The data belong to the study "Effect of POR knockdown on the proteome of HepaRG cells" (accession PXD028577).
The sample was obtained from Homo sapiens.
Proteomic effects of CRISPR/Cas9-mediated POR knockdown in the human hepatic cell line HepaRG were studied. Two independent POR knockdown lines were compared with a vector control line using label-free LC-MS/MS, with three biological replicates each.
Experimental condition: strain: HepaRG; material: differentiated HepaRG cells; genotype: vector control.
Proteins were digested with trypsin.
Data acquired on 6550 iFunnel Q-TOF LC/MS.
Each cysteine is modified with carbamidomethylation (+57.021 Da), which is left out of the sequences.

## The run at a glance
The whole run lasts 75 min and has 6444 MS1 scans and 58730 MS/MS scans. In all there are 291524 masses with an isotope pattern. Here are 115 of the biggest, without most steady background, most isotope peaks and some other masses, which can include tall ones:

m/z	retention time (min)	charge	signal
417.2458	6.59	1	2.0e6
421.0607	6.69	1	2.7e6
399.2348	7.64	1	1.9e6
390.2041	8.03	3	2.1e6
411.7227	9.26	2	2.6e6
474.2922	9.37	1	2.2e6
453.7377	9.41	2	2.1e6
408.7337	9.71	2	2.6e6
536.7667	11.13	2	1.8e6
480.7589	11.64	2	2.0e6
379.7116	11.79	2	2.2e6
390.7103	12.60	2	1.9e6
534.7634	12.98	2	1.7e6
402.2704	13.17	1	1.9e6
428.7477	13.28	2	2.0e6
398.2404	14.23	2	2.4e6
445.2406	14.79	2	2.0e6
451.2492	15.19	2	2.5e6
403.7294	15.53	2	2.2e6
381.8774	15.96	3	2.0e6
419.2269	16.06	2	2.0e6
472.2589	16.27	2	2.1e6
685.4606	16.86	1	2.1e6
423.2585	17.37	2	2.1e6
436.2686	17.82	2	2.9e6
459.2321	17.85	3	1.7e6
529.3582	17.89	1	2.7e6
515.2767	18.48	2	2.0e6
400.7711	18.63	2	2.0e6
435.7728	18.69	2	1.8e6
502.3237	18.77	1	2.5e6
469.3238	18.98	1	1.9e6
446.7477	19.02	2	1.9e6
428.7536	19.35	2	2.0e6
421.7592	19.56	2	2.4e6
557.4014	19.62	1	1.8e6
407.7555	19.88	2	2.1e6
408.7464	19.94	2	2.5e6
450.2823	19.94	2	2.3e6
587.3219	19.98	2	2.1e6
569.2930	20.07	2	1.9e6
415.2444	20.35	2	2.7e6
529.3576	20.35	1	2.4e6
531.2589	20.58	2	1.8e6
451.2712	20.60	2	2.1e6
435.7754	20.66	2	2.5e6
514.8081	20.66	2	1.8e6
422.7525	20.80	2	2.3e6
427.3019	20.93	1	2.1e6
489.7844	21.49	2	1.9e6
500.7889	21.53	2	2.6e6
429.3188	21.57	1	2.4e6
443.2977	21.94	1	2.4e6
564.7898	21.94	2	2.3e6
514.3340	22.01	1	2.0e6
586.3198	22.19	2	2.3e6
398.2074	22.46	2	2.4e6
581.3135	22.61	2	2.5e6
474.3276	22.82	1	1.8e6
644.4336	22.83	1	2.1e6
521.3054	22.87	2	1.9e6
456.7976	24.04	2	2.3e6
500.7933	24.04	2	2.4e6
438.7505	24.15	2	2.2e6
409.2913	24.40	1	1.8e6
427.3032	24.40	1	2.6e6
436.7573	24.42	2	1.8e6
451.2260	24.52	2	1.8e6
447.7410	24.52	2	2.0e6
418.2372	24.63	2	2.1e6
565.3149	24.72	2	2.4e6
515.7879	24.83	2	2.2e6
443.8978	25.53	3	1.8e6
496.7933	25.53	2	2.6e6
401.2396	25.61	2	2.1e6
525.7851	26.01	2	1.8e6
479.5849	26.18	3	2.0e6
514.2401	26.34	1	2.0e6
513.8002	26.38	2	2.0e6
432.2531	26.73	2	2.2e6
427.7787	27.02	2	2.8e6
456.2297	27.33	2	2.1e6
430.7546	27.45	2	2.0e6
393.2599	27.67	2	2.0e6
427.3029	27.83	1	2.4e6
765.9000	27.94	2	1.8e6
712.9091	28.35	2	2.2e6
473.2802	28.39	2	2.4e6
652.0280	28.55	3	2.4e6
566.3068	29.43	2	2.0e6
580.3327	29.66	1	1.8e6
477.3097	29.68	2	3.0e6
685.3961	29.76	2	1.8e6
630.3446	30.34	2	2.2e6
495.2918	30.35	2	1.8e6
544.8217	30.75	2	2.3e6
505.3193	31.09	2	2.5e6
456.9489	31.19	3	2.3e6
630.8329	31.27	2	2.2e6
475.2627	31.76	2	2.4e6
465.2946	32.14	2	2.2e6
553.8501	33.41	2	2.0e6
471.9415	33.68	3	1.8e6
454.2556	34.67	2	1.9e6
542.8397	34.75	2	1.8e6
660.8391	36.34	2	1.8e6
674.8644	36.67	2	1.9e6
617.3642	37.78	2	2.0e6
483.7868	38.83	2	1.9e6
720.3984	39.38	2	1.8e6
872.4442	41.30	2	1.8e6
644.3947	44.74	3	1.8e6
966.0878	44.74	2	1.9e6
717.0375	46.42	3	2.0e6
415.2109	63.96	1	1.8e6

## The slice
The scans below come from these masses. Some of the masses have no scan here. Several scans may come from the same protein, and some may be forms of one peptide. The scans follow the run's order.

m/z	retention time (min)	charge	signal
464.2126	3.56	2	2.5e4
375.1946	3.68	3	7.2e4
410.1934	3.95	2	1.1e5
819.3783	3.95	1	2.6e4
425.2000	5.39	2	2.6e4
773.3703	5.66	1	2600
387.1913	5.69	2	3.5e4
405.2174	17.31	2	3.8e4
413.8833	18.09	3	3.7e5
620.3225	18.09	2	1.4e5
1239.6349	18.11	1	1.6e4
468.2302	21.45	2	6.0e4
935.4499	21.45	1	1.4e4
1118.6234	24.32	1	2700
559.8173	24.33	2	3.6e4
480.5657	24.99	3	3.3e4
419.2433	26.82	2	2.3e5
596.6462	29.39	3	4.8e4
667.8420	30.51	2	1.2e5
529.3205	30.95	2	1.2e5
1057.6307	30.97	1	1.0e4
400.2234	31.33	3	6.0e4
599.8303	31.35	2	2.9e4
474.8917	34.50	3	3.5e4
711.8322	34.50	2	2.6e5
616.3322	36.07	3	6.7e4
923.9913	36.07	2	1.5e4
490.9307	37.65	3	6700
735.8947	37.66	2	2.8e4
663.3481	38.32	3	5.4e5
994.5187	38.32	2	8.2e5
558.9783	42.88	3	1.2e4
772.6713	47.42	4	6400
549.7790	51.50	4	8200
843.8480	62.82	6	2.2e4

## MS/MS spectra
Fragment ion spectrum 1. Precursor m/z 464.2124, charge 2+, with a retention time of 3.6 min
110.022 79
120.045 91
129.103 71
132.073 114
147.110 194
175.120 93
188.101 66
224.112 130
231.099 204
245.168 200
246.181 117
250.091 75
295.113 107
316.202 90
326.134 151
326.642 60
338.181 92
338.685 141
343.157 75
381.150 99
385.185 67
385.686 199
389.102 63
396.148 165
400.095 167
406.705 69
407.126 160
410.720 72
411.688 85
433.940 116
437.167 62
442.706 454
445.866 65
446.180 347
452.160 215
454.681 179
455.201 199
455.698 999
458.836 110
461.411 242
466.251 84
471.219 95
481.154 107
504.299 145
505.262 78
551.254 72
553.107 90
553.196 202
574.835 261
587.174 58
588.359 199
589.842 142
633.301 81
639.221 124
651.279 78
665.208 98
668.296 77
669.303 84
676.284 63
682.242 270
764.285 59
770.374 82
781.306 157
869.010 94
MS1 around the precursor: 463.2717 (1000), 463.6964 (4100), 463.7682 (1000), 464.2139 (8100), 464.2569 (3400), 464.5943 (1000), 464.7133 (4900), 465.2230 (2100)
Ions assigned: 147.110 -> y1; 246.181 -> y2; 633.301 -> y5; 770.374 -> y6; 385.686 -> y6^2+; 295.113 -> b2; 553.196 -> b4; 682.242 -> b5; 781.306 -> b6; 129.103 -> y1-H2O; 407.126 -> b3-NH3; 665.208 -> b5-NH3; 764.285 -> b6-NH3; 455.201 -> p-H2O^2+; 455.698 -> p-NH3^2+; 396.148 -> internal-HEE
Potential peptides:
* [Carbamyl]-NHEEEVK (confidence 0.85)
* other (confidence 0.15)

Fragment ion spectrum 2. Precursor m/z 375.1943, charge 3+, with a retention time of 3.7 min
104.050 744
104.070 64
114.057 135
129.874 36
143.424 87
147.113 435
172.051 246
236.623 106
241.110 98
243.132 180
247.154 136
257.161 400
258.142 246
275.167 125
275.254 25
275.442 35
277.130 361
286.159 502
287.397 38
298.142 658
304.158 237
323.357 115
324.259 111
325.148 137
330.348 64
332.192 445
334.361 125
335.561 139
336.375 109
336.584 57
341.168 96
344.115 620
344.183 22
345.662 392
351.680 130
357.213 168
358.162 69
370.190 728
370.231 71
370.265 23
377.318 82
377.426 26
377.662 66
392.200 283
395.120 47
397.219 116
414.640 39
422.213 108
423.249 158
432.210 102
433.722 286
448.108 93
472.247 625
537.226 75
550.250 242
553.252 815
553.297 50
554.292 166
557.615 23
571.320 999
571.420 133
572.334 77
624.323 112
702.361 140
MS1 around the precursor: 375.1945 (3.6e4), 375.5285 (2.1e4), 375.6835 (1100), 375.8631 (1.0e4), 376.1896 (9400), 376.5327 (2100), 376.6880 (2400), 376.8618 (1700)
Ions assigned: no assignments
Potential peptides: no reliable match

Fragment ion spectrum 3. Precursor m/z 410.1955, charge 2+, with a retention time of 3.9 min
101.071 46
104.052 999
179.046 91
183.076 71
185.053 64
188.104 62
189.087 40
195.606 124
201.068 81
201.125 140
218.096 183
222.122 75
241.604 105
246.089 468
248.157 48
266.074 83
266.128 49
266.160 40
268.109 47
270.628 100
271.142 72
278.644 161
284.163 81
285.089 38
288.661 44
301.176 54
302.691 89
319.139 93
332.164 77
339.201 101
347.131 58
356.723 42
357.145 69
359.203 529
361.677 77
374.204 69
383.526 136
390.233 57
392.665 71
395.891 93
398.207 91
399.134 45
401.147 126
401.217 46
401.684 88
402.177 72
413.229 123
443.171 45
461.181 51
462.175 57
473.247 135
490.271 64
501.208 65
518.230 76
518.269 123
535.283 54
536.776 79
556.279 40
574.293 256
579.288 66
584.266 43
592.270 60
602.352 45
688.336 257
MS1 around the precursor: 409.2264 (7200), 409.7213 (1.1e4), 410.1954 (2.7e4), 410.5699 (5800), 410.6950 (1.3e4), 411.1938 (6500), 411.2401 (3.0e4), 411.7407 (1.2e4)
Ions assigned: 359.203 -> y3; 473.247 -> y4; 574.293 -> y5; 688.336 -> y6; 246.089 -> b2; 461.181 -> b4; 556.279 -> y5-H2O; 278.644 -> y5-H2O^2+; 443.171 -> b4-H2O; 218.096 -> a2; 319.139 -> a3; 104.052 -> imm(M)
Potential peptides:
* MNTNPSR (confidence 0.90)

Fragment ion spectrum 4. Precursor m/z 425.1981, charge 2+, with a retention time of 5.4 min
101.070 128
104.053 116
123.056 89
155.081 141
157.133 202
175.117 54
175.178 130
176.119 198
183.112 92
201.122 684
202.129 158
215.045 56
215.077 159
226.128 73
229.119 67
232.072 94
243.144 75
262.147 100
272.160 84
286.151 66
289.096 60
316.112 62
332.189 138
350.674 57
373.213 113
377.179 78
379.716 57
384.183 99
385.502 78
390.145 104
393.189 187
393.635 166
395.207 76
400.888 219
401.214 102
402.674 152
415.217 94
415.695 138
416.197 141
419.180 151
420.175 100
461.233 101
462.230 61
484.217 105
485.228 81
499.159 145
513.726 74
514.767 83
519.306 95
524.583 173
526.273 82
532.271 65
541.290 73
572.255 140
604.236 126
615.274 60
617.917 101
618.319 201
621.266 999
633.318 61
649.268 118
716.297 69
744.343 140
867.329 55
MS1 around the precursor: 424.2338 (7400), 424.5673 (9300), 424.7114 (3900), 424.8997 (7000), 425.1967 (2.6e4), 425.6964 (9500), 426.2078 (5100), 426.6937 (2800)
Ions assigned: 175.117 -> y1; 262.147 -> y2; 618.319 -> y5; 232.072 -> b2; 101.070 -> imm(Q)
Potential peptides:
* ACQLDSR (confidence 0.90)

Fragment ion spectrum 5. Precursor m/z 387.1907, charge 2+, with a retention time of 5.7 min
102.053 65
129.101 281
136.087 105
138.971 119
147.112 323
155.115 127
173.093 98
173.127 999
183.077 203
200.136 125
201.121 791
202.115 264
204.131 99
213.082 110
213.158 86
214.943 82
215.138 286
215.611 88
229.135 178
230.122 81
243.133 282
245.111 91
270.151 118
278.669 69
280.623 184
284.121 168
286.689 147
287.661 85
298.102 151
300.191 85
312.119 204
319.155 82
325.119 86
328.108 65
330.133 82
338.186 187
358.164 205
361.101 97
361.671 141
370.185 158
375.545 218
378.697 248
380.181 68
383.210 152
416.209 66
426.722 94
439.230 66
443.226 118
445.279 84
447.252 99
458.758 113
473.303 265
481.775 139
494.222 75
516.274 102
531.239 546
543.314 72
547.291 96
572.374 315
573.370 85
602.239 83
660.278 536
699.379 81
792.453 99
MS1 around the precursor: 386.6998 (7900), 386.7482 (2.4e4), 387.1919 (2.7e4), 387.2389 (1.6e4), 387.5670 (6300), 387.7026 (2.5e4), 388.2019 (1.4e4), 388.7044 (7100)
Ions assigned: 147.112 -> y1; 204.131 -> y2; 319.155 -> y3; 416.209 -> y4; 531.239 -> y5; 660.278 -> y6; 243.133 -> b2; 358.164 -> b3; 129.101 -> y1-H2O; 215.138 -> a2; 102.053 -> imm(E)
Potential peptides:
* LEDPDGK (confidence 0.90)

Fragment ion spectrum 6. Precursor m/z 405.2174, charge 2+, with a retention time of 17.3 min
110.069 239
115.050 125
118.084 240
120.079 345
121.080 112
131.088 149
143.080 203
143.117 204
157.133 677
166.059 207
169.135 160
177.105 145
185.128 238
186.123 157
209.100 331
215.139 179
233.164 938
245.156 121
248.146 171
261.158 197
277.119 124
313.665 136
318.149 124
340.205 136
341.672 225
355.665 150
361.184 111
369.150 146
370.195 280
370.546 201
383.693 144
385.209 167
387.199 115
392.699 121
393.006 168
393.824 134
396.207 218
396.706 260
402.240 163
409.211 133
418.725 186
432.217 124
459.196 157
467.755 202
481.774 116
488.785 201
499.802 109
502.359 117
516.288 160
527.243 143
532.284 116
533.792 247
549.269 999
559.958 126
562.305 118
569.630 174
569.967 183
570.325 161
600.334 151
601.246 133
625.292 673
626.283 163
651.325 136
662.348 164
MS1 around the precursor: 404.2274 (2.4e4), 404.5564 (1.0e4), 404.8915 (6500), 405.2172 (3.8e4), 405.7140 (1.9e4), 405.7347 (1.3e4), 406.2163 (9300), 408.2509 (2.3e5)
Ions assigned: 549.269 -> y5; 662.348 -> y6; 261.158 -> b2; 532.284 -> b5; 233.164 -> a2; 396.207 -> p-H2O^2+; 396.706 -> p-NH3^2+; 385.209 -> internal-ISSP; 120.079 -> imm(F)
Potential peptides:
* FISSPMK (confidence 0.80)
* other (confidence 0.20)

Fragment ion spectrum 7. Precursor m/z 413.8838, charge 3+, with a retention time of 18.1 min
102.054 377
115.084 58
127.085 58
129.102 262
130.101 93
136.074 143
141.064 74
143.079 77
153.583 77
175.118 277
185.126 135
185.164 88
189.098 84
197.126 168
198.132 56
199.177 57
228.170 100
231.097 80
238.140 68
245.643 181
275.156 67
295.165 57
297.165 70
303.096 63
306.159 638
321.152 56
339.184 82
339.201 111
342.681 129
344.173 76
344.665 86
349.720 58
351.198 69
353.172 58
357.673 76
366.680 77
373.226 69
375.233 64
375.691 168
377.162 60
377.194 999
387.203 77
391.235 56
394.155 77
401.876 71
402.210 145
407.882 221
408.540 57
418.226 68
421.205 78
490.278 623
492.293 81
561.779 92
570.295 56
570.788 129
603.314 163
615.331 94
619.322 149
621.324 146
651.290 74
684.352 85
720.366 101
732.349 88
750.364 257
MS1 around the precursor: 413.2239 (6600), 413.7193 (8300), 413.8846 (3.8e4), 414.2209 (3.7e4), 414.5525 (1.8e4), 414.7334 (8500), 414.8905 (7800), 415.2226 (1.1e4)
Ions assigned: 175.118 -> y1; 306.159 -> y2; 153.583 -> y2^2+; 377.194 -> y3; 490.278 -> y4; 245.643 -> y4^2+; 619.322 -> y5; 720.366 -> y6; 570.788 -> y9^2+; 228.170 -> b2; 391.235 -> b3; 621.324 -> b5; 750.364 -> b6; 375.691 -> b6^2+; 561.779 -> y9-H2O^2+; 373.226 -> b3-H2O; 603.314 -> b5-H2O; 732.349 -> b6-H2O; 366.680 -> b6-H2O^2+; 407.882 -> p-H2O^3+; 185.126 -> internal-LA; 231.097 -> internal-ET; 421.205 -> internal-KYE; 102.054 -> imm(E); 136.074 -> imm(Y)
Potential peptides:
* VKYETELAMR (confidence 0.99)

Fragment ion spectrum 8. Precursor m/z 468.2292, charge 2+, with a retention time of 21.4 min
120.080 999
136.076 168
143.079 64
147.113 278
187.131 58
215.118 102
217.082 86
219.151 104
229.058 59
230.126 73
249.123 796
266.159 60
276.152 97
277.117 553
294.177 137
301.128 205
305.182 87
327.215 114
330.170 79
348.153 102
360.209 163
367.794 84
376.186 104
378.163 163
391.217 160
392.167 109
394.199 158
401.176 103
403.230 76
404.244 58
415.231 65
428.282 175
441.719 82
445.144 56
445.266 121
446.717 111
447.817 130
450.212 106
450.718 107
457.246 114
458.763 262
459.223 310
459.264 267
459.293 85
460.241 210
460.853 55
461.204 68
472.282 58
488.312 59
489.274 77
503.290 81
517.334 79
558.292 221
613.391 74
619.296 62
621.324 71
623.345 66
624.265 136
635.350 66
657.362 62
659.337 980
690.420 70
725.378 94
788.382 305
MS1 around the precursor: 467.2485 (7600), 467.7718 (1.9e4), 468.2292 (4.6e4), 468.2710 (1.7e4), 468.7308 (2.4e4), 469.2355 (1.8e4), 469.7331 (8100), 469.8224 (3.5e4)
Ions assigned: 147.113 -> y1; 294.177 -> y2; 457.246 -> y3; 558.292 -> y4; 659.337 -> y5; 330.170 -> y5^2+; 788.382 -> y6; 277.117 -> b2; 378.163 -> b3; 461.204 -> b4-H2O; 624.265 -> b5-H2O; 249.123 -> a2; 459.223 -> p-H2O^2+; 120.080 -> imm(F); 136.076 -> imm(Y)
Potential peptides:
* FETTYFK (confidence 0.99)

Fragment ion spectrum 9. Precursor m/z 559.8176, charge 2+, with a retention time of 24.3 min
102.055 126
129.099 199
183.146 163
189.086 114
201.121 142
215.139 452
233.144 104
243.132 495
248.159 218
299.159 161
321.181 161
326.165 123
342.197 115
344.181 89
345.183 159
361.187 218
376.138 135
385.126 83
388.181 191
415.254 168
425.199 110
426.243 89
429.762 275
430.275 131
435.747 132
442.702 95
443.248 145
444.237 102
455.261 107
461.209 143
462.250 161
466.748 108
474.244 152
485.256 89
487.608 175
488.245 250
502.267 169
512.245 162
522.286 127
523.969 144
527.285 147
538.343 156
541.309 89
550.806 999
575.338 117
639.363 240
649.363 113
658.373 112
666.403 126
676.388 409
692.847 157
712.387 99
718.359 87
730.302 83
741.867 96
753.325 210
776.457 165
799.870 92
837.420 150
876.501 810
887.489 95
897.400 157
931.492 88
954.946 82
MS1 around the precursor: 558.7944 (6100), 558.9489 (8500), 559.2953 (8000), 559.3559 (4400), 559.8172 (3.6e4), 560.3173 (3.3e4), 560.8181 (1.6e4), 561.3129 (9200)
Ions assigned: 248.159 -> y2; 462.250 -> y4; 575.338 -> y5; 676.388 -> y6; 876.501 -> y8; 243.132 -> b2; 344.181 -> b3; 443.248 -> b4; 658.373 -> y6-H2O; 326.165 -> b3-H2O; 639.363 -> b6-H2O; 215.139 -> a2; 415.254 -> a4; 550.806 -> p-H2O^2+; 102.055 -> imm(E)
Potential peptides:
* LETVTLDVTK (confidence 0.99)

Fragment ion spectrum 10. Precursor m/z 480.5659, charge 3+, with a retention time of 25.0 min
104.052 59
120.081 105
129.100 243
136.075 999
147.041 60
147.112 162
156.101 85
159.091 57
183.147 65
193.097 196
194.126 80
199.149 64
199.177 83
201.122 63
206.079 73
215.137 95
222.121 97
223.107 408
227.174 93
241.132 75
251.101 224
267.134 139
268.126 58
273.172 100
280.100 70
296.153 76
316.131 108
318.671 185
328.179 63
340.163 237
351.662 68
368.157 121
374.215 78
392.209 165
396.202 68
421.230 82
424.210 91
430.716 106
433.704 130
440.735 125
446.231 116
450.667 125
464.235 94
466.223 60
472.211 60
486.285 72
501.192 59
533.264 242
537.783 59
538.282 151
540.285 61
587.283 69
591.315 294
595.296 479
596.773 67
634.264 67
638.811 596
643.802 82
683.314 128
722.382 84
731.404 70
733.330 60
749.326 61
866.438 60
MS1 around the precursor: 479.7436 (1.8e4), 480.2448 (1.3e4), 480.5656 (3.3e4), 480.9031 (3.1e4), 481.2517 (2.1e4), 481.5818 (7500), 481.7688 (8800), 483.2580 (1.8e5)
Ions assigned: 147.112 -> y1; 392.209 -> y4; 318.671 -> y6^2+; 537.783 -> y9^2+; 595.296 -> y10^2+; 638.811 -> y11^2+; 251.101 -> b2; 129.100 -> y1-H2O; 223.107 -> a2; 120.081 -> imm(F); 136.075 -> imm(Y)
Potential peptides:
* YSDYFKPFSTGK (confidence 0.99)

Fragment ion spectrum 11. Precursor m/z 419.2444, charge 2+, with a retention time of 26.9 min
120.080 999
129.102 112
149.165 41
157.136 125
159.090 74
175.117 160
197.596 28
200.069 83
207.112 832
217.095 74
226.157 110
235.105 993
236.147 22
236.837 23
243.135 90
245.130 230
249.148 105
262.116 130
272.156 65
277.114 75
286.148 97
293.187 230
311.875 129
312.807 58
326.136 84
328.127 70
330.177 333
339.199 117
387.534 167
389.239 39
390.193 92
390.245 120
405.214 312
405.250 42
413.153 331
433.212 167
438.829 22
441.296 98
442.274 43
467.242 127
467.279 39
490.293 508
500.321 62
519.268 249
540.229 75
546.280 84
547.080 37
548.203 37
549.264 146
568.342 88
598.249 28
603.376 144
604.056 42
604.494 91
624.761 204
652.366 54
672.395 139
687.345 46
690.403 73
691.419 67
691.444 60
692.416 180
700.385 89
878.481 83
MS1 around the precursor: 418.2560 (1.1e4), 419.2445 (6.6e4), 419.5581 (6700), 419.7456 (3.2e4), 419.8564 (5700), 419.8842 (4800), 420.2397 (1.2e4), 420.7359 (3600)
Ions assigned: 175.117 -> y1; 490.293 -> y4; 603.376 -> y5; 690.403 -> y6; 235.105 -> b2; 293.187 -> y5-H2O^2+; 672.395 -> y6-H2O; 217.095 -> b2-H2O; 330.177 -> b3-H2O; 207.112 -> a2; 120.080 -> imm(F)
Potential peptides:
* FSLTTLR (confidence 0.95)

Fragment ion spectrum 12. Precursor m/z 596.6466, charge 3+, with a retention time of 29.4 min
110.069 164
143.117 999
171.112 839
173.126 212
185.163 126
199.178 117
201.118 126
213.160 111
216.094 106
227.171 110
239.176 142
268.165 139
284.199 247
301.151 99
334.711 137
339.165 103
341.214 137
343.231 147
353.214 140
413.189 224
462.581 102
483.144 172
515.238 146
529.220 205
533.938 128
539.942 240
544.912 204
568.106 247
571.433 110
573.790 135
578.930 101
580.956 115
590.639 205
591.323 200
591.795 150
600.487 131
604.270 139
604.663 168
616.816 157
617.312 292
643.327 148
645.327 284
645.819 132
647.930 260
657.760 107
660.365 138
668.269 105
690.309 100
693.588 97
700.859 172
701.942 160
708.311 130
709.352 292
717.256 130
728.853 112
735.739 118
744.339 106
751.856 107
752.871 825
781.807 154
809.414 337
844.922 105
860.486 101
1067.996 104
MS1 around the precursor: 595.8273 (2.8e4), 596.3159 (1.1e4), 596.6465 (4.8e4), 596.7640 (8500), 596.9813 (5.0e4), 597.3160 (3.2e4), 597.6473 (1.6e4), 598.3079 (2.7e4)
Ions assigned: 616.816 -> y10^2+; 645.327 -> y11^2+; 709.352 -> y12^2+; 752.871 -> y13^2+; 809.414 -> y14^2+; 539.942 -> y14^3+; 171.112 -> b2; 284.199 -> b3; 353.214 -> b4-H2O; 143.117 -> a2; 590.639 -> p-H2O^3+
Potential peptides:
* GLLSQGSPLSWEETKR (confidence 0.90)

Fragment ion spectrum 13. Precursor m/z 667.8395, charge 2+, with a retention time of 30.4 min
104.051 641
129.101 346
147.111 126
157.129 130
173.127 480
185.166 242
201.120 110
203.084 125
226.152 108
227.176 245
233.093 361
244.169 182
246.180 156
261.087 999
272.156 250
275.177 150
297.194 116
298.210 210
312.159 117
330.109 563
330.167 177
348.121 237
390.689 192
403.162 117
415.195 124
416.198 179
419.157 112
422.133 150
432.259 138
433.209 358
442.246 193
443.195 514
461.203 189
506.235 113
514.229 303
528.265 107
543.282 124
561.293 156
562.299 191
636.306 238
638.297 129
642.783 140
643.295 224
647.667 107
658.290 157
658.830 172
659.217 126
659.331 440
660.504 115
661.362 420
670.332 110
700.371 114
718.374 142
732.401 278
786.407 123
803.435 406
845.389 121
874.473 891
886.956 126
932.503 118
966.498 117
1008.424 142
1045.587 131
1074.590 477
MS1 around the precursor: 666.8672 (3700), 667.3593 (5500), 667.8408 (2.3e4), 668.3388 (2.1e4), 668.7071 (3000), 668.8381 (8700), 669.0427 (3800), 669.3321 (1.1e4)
Ions assigned: 147.111 -> y1; 246.180 -> y2; 432.259 -> y3; 661.362 -> y5; 732.401 -> y6; 803.435 -> y7; 874.473 -> y8; 1074.590 -> y10; 261.087 -> b2; 348.121 -> b3; 461.203 -> b4; 129.101 -> y1-H2O; 786.407 -> y7-NH3; 330.109 -> b3-H2O; 443.195 -> b4-H2O; 514.229 -> b5-H2O; 233.093 -> a2; 433.209 -> a4; 658.830 -> p-H2O^2+; 659.331 -> p-NH3^2+; 173.127 -> internal-SI-CO; 201.120 -> internal-SI; 272.156 -> internal-SIA; 104.051 -> imm(M)
Potential peptides:
* MESIAAATQWVK (confidence 0.99)

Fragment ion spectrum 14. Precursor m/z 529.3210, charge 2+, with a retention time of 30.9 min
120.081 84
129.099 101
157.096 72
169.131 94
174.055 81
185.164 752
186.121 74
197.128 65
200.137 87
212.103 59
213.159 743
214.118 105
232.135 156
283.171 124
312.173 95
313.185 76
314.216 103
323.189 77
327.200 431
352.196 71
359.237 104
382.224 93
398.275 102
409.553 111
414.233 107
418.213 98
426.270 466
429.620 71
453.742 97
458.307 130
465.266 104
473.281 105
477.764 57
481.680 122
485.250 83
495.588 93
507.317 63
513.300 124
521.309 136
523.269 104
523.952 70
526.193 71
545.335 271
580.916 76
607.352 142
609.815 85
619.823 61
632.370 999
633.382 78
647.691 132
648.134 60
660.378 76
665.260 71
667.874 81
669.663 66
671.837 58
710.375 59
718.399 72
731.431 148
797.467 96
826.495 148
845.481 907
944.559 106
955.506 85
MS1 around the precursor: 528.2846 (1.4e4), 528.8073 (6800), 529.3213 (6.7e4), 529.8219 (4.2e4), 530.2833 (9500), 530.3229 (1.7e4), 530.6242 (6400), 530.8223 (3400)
Ions assigned: 458.307 -> y4; 545.335 -> y5; 632.370 -> y6; 731.431 -> y7; 845.481 -> y8; 944.559 -> y9; 213.159 -> b2; 327.200 -> b3; 426.270 -> b4; 513.300 -> b5; 826.495 -> b8; 414.233 -> y8-H2O^2+; 185.164 -> a2; 398.275 -> a4; 186.121 -> internal-VN-CO; 214.118 -> internal-VN; 313.185 -> internal-VNV
Potential peptides:
* IVNVSSILGR (confidence 0.99)

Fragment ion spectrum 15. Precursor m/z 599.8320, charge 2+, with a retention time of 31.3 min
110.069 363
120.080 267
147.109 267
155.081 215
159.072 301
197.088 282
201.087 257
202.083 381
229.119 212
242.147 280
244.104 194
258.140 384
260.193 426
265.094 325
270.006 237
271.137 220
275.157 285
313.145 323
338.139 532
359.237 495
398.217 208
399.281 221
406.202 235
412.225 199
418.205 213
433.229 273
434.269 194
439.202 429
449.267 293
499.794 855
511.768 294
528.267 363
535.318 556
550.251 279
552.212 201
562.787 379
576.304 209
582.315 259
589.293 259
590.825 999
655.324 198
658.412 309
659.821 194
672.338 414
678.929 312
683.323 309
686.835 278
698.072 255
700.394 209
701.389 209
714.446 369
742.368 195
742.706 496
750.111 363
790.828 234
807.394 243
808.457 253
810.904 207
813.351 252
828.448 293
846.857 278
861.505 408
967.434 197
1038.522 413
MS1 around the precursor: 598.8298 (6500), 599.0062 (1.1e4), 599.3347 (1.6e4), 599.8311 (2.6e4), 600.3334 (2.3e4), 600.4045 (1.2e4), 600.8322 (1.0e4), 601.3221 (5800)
Ions assigned: 359.237 -> y3; 714.446 -> y6; 861.505 -> y7; 499.794 -> y8^2+; 535.318 -> y9^2+; 201.087 -> b2; 590.825 -> p-H2O^2+; 398.217 -> internal-HFL; 110.069 -> imm(H); 120.080 -> imm(F)
Potential peptides:
* EAHFLLEALR (confidence 0.99)

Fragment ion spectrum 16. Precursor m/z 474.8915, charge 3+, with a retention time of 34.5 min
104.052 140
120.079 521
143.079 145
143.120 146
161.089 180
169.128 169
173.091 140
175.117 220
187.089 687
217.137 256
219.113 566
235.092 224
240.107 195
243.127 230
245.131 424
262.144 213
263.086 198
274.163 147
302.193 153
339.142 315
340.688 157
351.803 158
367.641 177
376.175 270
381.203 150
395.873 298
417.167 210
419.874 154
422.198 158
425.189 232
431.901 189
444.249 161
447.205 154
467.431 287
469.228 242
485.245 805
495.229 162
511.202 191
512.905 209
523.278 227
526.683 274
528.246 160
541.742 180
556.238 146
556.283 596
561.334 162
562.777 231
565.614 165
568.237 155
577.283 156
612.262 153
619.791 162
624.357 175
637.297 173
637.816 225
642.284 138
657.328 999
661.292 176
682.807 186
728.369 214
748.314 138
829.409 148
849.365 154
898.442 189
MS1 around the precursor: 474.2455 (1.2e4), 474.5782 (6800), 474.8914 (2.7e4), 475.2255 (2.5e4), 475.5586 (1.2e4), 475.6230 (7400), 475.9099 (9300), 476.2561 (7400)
Ions assigned: 175.117 -> y1; 485.245 -> y3; 243.127 -> y3^2+; 556.283 -> y4; 657.328 -> y5; 728.369 -> y6; 829.409 -> y7; 263.086 -> b2; 376.175 -> b3; 898.442 -> y8-H2O; 637.297 -> y11-H2O^2+; 748.314 -> b7-H2O; 849.365 -> b8-H2O; 235.092 -> a2; 104.052 -> imm(M); 120.079 -> imm(F)
Potential peptides:
* MMLMSTATAFYR (confidence 0.99)

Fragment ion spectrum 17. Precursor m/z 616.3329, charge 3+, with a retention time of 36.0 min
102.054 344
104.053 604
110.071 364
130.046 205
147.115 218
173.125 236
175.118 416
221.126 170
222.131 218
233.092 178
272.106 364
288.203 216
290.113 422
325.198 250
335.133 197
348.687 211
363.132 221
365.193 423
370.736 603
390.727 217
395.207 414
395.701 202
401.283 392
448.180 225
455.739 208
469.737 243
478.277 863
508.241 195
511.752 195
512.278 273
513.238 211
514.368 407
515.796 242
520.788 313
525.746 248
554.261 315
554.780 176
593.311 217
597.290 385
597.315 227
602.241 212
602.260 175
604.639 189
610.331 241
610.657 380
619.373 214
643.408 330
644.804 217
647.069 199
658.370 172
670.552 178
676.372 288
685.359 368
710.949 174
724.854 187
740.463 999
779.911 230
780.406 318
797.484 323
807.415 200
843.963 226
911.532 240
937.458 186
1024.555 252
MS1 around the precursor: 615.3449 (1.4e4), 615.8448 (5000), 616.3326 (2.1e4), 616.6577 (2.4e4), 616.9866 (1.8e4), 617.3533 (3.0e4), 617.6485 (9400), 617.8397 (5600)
Ions assigned: 175.118 -> y1; 288.203 -> y2; 401.283 -> y3; 514.368 -> y4; 643.408 -> y5; 740.463 -> y6; 370.736 -> y6^2+; 797.484 -> y7; 911.532 -> y8; 520.788 -> y9^2+; 685.359 -> y12^2+; 365.193 -> b3; 478.277 -> b4; 676.372 -> b6; 807.415 -> b7; 525.746 -> b9^2+; 554.261 -> b10^2+; 780.406 -> b14^2+; 390.727 -> y7-NH3^2+; 512.278 -> y9-NH3^2+; 658.370 -> b6-H2O; 395.207 -> b7-H2O^2+; 395.701 -> b7-NH3^2+; 610.331 -> p-H2O^3+; 610.657 -> p-NH3^3+; 102.054 -> imm(E); 104.053 -> imm(M); 110.071 -> imm(H)
Potential peptides:
* NLHIPTMENGPELILR (confidence 0.99)

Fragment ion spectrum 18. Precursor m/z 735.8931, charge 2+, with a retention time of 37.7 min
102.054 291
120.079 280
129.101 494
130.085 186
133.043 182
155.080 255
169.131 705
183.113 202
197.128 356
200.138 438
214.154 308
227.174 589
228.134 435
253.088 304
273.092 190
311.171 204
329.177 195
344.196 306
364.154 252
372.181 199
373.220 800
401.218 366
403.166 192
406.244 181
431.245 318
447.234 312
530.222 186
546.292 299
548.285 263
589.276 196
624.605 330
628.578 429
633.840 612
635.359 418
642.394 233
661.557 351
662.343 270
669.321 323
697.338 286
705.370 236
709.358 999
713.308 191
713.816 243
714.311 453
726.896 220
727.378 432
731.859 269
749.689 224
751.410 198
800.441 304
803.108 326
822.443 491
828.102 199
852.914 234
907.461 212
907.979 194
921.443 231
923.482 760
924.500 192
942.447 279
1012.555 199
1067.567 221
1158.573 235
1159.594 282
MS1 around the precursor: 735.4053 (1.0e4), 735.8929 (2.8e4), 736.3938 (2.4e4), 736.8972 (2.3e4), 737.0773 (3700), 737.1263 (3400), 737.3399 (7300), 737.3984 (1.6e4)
Ions assigned: 447.234 -> y4; 546.292 -> y5; 709.358 -> y6; 822.443 -> y7; 923.482 -> y8; 633.840 -> y11^2+; 662.343 -> y12^2+; 401.218 -> b4; 548.285 -> b5; 907.461 -> b8-H2O; 373.220 -> a4; 726.896 -> p-H2O^2+; 727.378 -> p-NH3^2+; 344.196 -> internal-PVF; 120.079 -> imm(F)
Potential peptides:
* FGPVFTLYVGSQR (confidence 0.99)

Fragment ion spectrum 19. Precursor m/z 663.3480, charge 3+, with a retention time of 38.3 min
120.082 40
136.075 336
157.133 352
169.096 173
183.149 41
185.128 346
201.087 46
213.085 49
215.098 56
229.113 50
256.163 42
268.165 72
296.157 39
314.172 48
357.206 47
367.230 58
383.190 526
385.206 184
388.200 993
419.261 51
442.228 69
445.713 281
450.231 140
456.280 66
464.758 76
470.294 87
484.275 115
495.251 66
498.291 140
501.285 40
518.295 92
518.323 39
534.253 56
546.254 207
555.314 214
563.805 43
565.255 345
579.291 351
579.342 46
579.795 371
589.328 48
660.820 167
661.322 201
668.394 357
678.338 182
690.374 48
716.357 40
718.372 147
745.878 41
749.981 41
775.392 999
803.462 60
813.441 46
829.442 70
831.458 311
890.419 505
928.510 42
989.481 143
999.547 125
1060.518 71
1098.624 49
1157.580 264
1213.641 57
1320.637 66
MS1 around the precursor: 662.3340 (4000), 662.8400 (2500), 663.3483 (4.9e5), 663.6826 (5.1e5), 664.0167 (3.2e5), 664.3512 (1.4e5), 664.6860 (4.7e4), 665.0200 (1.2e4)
Ions assigned: 450.231 -> y4; 565.255 -> y5; 678.338 -> y6; 775.392 -> y7; 388.200 -> y7^2+; 890.419 -> y8; 445.713 -> y8^2+; 989.481 -> y9; 495.251 -> y9^2+; 1060.518 -> y10; 1157.580 -> y11; 579.291 -> y11^2+; 1320.637 -> y12; 660.820 -> y12^2+; 745.878 -> y14^2+; 185.128 -> b2; 256.163 -> b3; 385.206 -> b4; 498.291 -> b5; 555.314 -> b6; 668.394 -> b7; 831.458 -> b8; 928.510 -> b9; 999.547 -> b10; 1098.624 -> b11; 1213.641 -> b12; 813.441 -> b8-H2O; 157.133 -> a2; 470.294 -> a5; 803.462 -> a8; 169.096 -> internal-PA; 201.087 -> internal-AE; 213.085 -> internal-DP; 268.165 -> internal-PAV; 296.157 -> internal-IAE-H2O; 314.172 -> internal-IAE; 383.190 -> internal-PAVD; 136.075 -> imm(Y); 579.795 -> y11^2+ isotope; 661.322 -> y12^2+ isotope
Potential peptides:
* AIAELGIYPAVDPLDSTSR (confidence 0.99)

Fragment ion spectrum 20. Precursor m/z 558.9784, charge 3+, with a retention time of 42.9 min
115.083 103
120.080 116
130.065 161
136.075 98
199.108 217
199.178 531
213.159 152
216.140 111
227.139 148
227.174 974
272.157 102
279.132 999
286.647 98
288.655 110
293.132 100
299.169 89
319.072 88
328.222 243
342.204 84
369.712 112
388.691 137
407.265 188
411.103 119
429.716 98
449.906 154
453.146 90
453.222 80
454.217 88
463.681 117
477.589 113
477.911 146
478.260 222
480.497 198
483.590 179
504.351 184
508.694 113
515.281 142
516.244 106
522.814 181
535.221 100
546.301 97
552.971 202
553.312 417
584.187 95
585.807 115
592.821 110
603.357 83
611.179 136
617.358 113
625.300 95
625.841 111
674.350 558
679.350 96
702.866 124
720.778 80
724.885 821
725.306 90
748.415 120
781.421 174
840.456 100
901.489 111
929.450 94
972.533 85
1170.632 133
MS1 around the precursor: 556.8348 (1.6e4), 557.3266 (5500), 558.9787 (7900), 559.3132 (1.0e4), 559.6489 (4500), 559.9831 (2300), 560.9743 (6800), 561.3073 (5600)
Ions assigned: 279.132 -> y2; 748.415 -> y6; 625.841 -> y10^2+; 674.350 -> y11^2+; 449.906 -> y11^3+; 724.885 -> y12^2+; 483.590 -> y12^3+; 781.421 -> y13^2+; 227.174 -> b2; 328.222 -> b3; 407.265 -> b4-H2O; 199.178 -> a2; 552.971 -> p-H2O^3+; 553.312 -> p-NH3^3+; 199.108 -> internal-TP; 342.204 -> internal-DIL; 453.222 -> internal-PAFH; 120.080 -> imm(F); 136.075 -> imm(Y)
Potential peptides:
* LLTPAFHFDILKPY (confidence 0.80)
* other (confidence 0.20)

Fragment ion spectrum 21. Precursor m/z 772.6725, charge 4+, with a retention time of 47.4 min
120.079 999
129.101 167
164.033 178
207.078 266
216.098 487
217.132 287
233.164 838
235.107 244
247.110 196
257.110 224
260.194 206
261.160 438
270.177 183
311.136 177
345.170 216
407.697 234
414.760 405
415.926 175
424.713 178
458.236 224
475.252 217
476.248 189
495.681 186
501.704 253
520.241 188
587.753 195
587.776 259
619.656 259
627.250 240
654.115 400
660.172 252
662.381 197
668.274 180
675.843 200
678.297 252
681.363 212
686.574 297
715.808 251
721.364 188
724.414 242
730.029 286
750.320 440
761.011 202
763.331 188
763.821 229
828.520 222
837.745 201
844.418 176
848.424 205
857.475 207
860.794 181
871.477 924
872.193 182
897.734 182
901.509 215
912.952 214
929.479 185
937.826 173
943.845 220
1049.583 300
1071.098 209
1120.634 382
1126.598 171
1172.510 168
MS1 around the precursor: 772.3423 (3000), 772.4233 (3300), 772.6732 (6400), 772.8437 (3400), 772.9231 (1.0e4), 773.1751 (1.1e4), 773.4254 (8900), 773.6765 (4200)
Ions assigned: 260.194 -> y2; 828.520 -> y7; 414.760 -> y7^2+; 1071.098 -> y19^2+; 1120.634 -> y20^2+; 871.477 -> y23^3+; 261.160 -> b2; 476.248 -> b4; 848.424 -> b7; 129.101 -> y1-H2O; 458.236 -> b4-H2O; 929.479 -> b8-H2O; 233.164 -> a2; 120.079 -> imm(F)
Potential peptides:
* FLSQPFQVAEVFTGHMGK[Carbamyl]LVPLKETIK (confidence 0.30)
* other (confidence 0.70)

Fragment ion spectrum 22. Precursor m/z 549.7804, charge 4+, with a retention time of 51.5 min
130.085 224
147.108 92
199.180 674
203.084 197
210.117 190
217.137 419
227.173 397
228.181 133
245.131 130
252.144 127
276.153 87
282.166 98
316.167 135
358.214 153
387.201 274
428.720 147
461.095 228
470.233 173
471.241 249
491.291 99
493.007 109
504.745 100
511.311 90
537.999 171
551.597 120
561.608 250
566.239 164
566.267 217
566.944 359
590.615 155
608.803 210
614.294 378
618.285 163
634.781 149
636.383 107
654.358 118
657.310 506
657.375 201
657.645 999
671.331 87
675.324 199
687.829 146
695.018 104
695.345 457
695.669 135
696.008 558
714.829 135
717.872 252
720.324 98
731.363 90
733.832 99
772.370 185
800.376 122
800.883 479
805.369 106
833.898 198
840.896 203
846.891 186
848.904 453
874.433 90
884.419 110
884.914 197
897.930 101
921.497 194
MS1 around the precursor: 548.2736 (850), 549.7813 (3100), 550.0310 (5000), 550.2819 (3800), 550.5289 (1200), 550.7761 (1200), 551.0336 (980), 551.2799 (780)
Ions assigned: 147.108 -> y1; 614.294 -> y10^2+; 800.376 -> y14^2+; 848.904 -> y15^2+; 884.419 -> y16^2+; 227.173 -> b2; 358.214 -> b3; 654.358 -> b7; 130.085 -> y1-NH3; 199.180 -> a2; 884.914 -> y16^2+ isotope
Potential peptides:
* ILMAAPGMAIPPFIMNTLEK plus a potassium ion in place of a proton (+37.956 Da), site not determined (confidence 0.40)
* other (confidence 0.60)

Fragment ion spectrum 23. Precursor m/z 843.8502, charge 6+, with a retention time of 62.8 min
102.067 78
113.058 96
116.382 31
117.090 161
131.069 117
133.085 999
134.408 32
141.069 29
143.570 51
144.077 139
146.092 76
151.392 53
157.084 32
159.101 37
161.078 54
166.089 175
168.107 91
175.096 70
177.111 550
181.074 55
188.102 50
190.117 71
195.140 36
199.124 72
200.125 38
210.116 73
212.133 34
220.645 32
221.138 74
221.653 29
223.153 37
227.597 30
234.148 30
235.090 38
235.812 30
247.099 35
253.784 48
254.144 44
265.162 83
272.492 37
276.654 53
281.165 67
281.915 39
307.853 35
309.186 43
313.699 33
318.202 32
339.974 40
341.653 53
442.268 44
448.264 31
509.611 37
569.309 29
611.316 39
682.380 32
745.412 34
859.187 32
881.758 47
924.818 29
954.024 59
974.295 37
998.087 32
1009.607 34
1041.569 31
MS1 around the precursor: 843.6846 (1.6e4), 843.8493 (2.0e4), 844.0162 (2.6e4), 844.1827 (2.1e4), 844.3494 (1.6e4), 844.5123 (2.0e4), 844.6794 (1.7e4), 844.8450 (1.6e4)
Ions assigned: no assignments
Potential peptides: unidentified

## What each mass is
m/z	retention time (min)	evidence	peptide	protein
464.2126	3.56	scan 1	[Carbamyl]-NHEEEVK	KRT18 (or a close relative)
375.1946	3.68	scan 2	unknown	-
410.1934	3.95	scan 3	MNTNPSR	RPL13A
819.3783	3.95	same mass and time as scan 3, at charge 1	MNTNPSR	RPL13A
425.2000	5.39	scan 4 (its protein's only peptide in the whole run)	ACQLDSR	FBXO3 (rests on one peptide)
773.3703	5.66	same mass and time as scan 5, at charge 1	LEDPDGK	TMED7 (or a close relative)
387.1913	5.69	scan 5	LEDPDGK	TMED7 (or a close relative)
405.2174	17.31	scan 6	FISSPMK (uncertain)	IGF2R, if the peptide is right
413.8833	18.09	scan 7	VKYETELAMR	KRT18 (or a close relative)
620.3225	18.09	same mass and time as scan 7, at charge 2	VKYETELAMR	KRT18 (or a close relative)
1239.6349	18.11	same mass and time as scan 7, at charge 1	VKYETELAMR	KRT18 (or a close relative)
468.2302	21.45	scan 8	FETTYFK	ACSS2
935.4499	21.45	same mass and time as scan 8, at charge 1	FETTYFK	ACSS2
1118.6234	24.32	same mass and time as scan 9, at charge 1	LETVTLDVTK	HSD17B6 (or a close relative)
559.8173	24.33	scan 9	LETVTLDVTK	HSD17B6 (or a close relative)
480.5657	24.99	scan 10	YSDYFKPFSTGK	CYP2E1
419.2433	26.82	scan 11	FSLTTLR	CYP2E1 (or a close relative)
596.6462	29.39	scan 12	GLLSQGSPLSWEETKR	GCLC
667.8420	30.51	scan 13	MESIAAATQWVK	HSD17B6
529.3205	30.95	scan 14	IVNVSSILGR	HSD17B6
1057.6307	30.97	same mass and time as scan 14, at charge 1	IVNVSSILGR	HSD17B6
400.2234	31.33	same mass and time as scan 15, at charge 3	EAHFLLEALR	CYP2E1
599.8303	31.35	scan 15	EAHFLLEALR	CYP2E1
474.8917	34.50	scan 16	MMLMSTATAFYR	MGST1
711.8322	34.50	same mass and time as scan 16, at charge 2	MMLMSTATAFYR	MGST1
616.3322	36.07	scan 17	NLHIPTMENGPELILR	BCAT2
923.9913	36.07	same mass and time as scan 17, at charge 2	NLHIPTMENGPELILR	BCAT2
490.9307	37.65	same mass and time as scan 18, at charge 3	FGPVFTLYVGSQR	CYP2E1
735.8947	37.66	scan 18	FGPVFTLYVGSQR	CYP2E1
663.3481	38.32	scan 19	AIAELGIYPAVDPLDSTSR	ATP5F1B
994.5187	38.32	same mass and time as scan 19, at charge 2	AIAELGIYPAVDPLDSTSR	ATP5F1B
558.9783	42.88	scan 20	LLTPAFHFDILKPY (uncertain)	CYP4F22, if the peptide is right
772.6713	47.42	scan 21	FLSQPFQVAEVFTGHMGK[Carbamyl]LVPLKETIK (only a guess)	ATP5F1B, if the peptide is right
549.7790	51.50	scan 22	ILMAAPGMAIPPFIMNTLEK and a potassium ion in place of a proton (+37.956 Da), position not fixed by the fragments (only a guess)	SFXN1, if the peptide is right
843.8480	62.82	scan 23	unknown	-

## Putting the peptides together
- Scans 1 and 7: 2 peptides of Keratin, type I cytoskeletal 18 (KRT18, P05783). These scans cover residues 166-175 and 216-222 of its 430 residues.
- Scans 9, 13 and 14: 3 peptides of 17-beta-hydroxysteroid dehydrogenase type 6 (HSD17B6, O14756). These scans cover residues 77-98 and 159-168 of its 317 residues. 1 of the peptides could also come from a close relative.
- Scans 10, 11, 15 and 18: 4 peptides of Cytochrome P450 2E1 (CYP2E1, P05181). These scans cover residues 64-76, 128-134, 150-159 and 423-434 of its 493 residues. 1 of the peptides could also come from a close relative.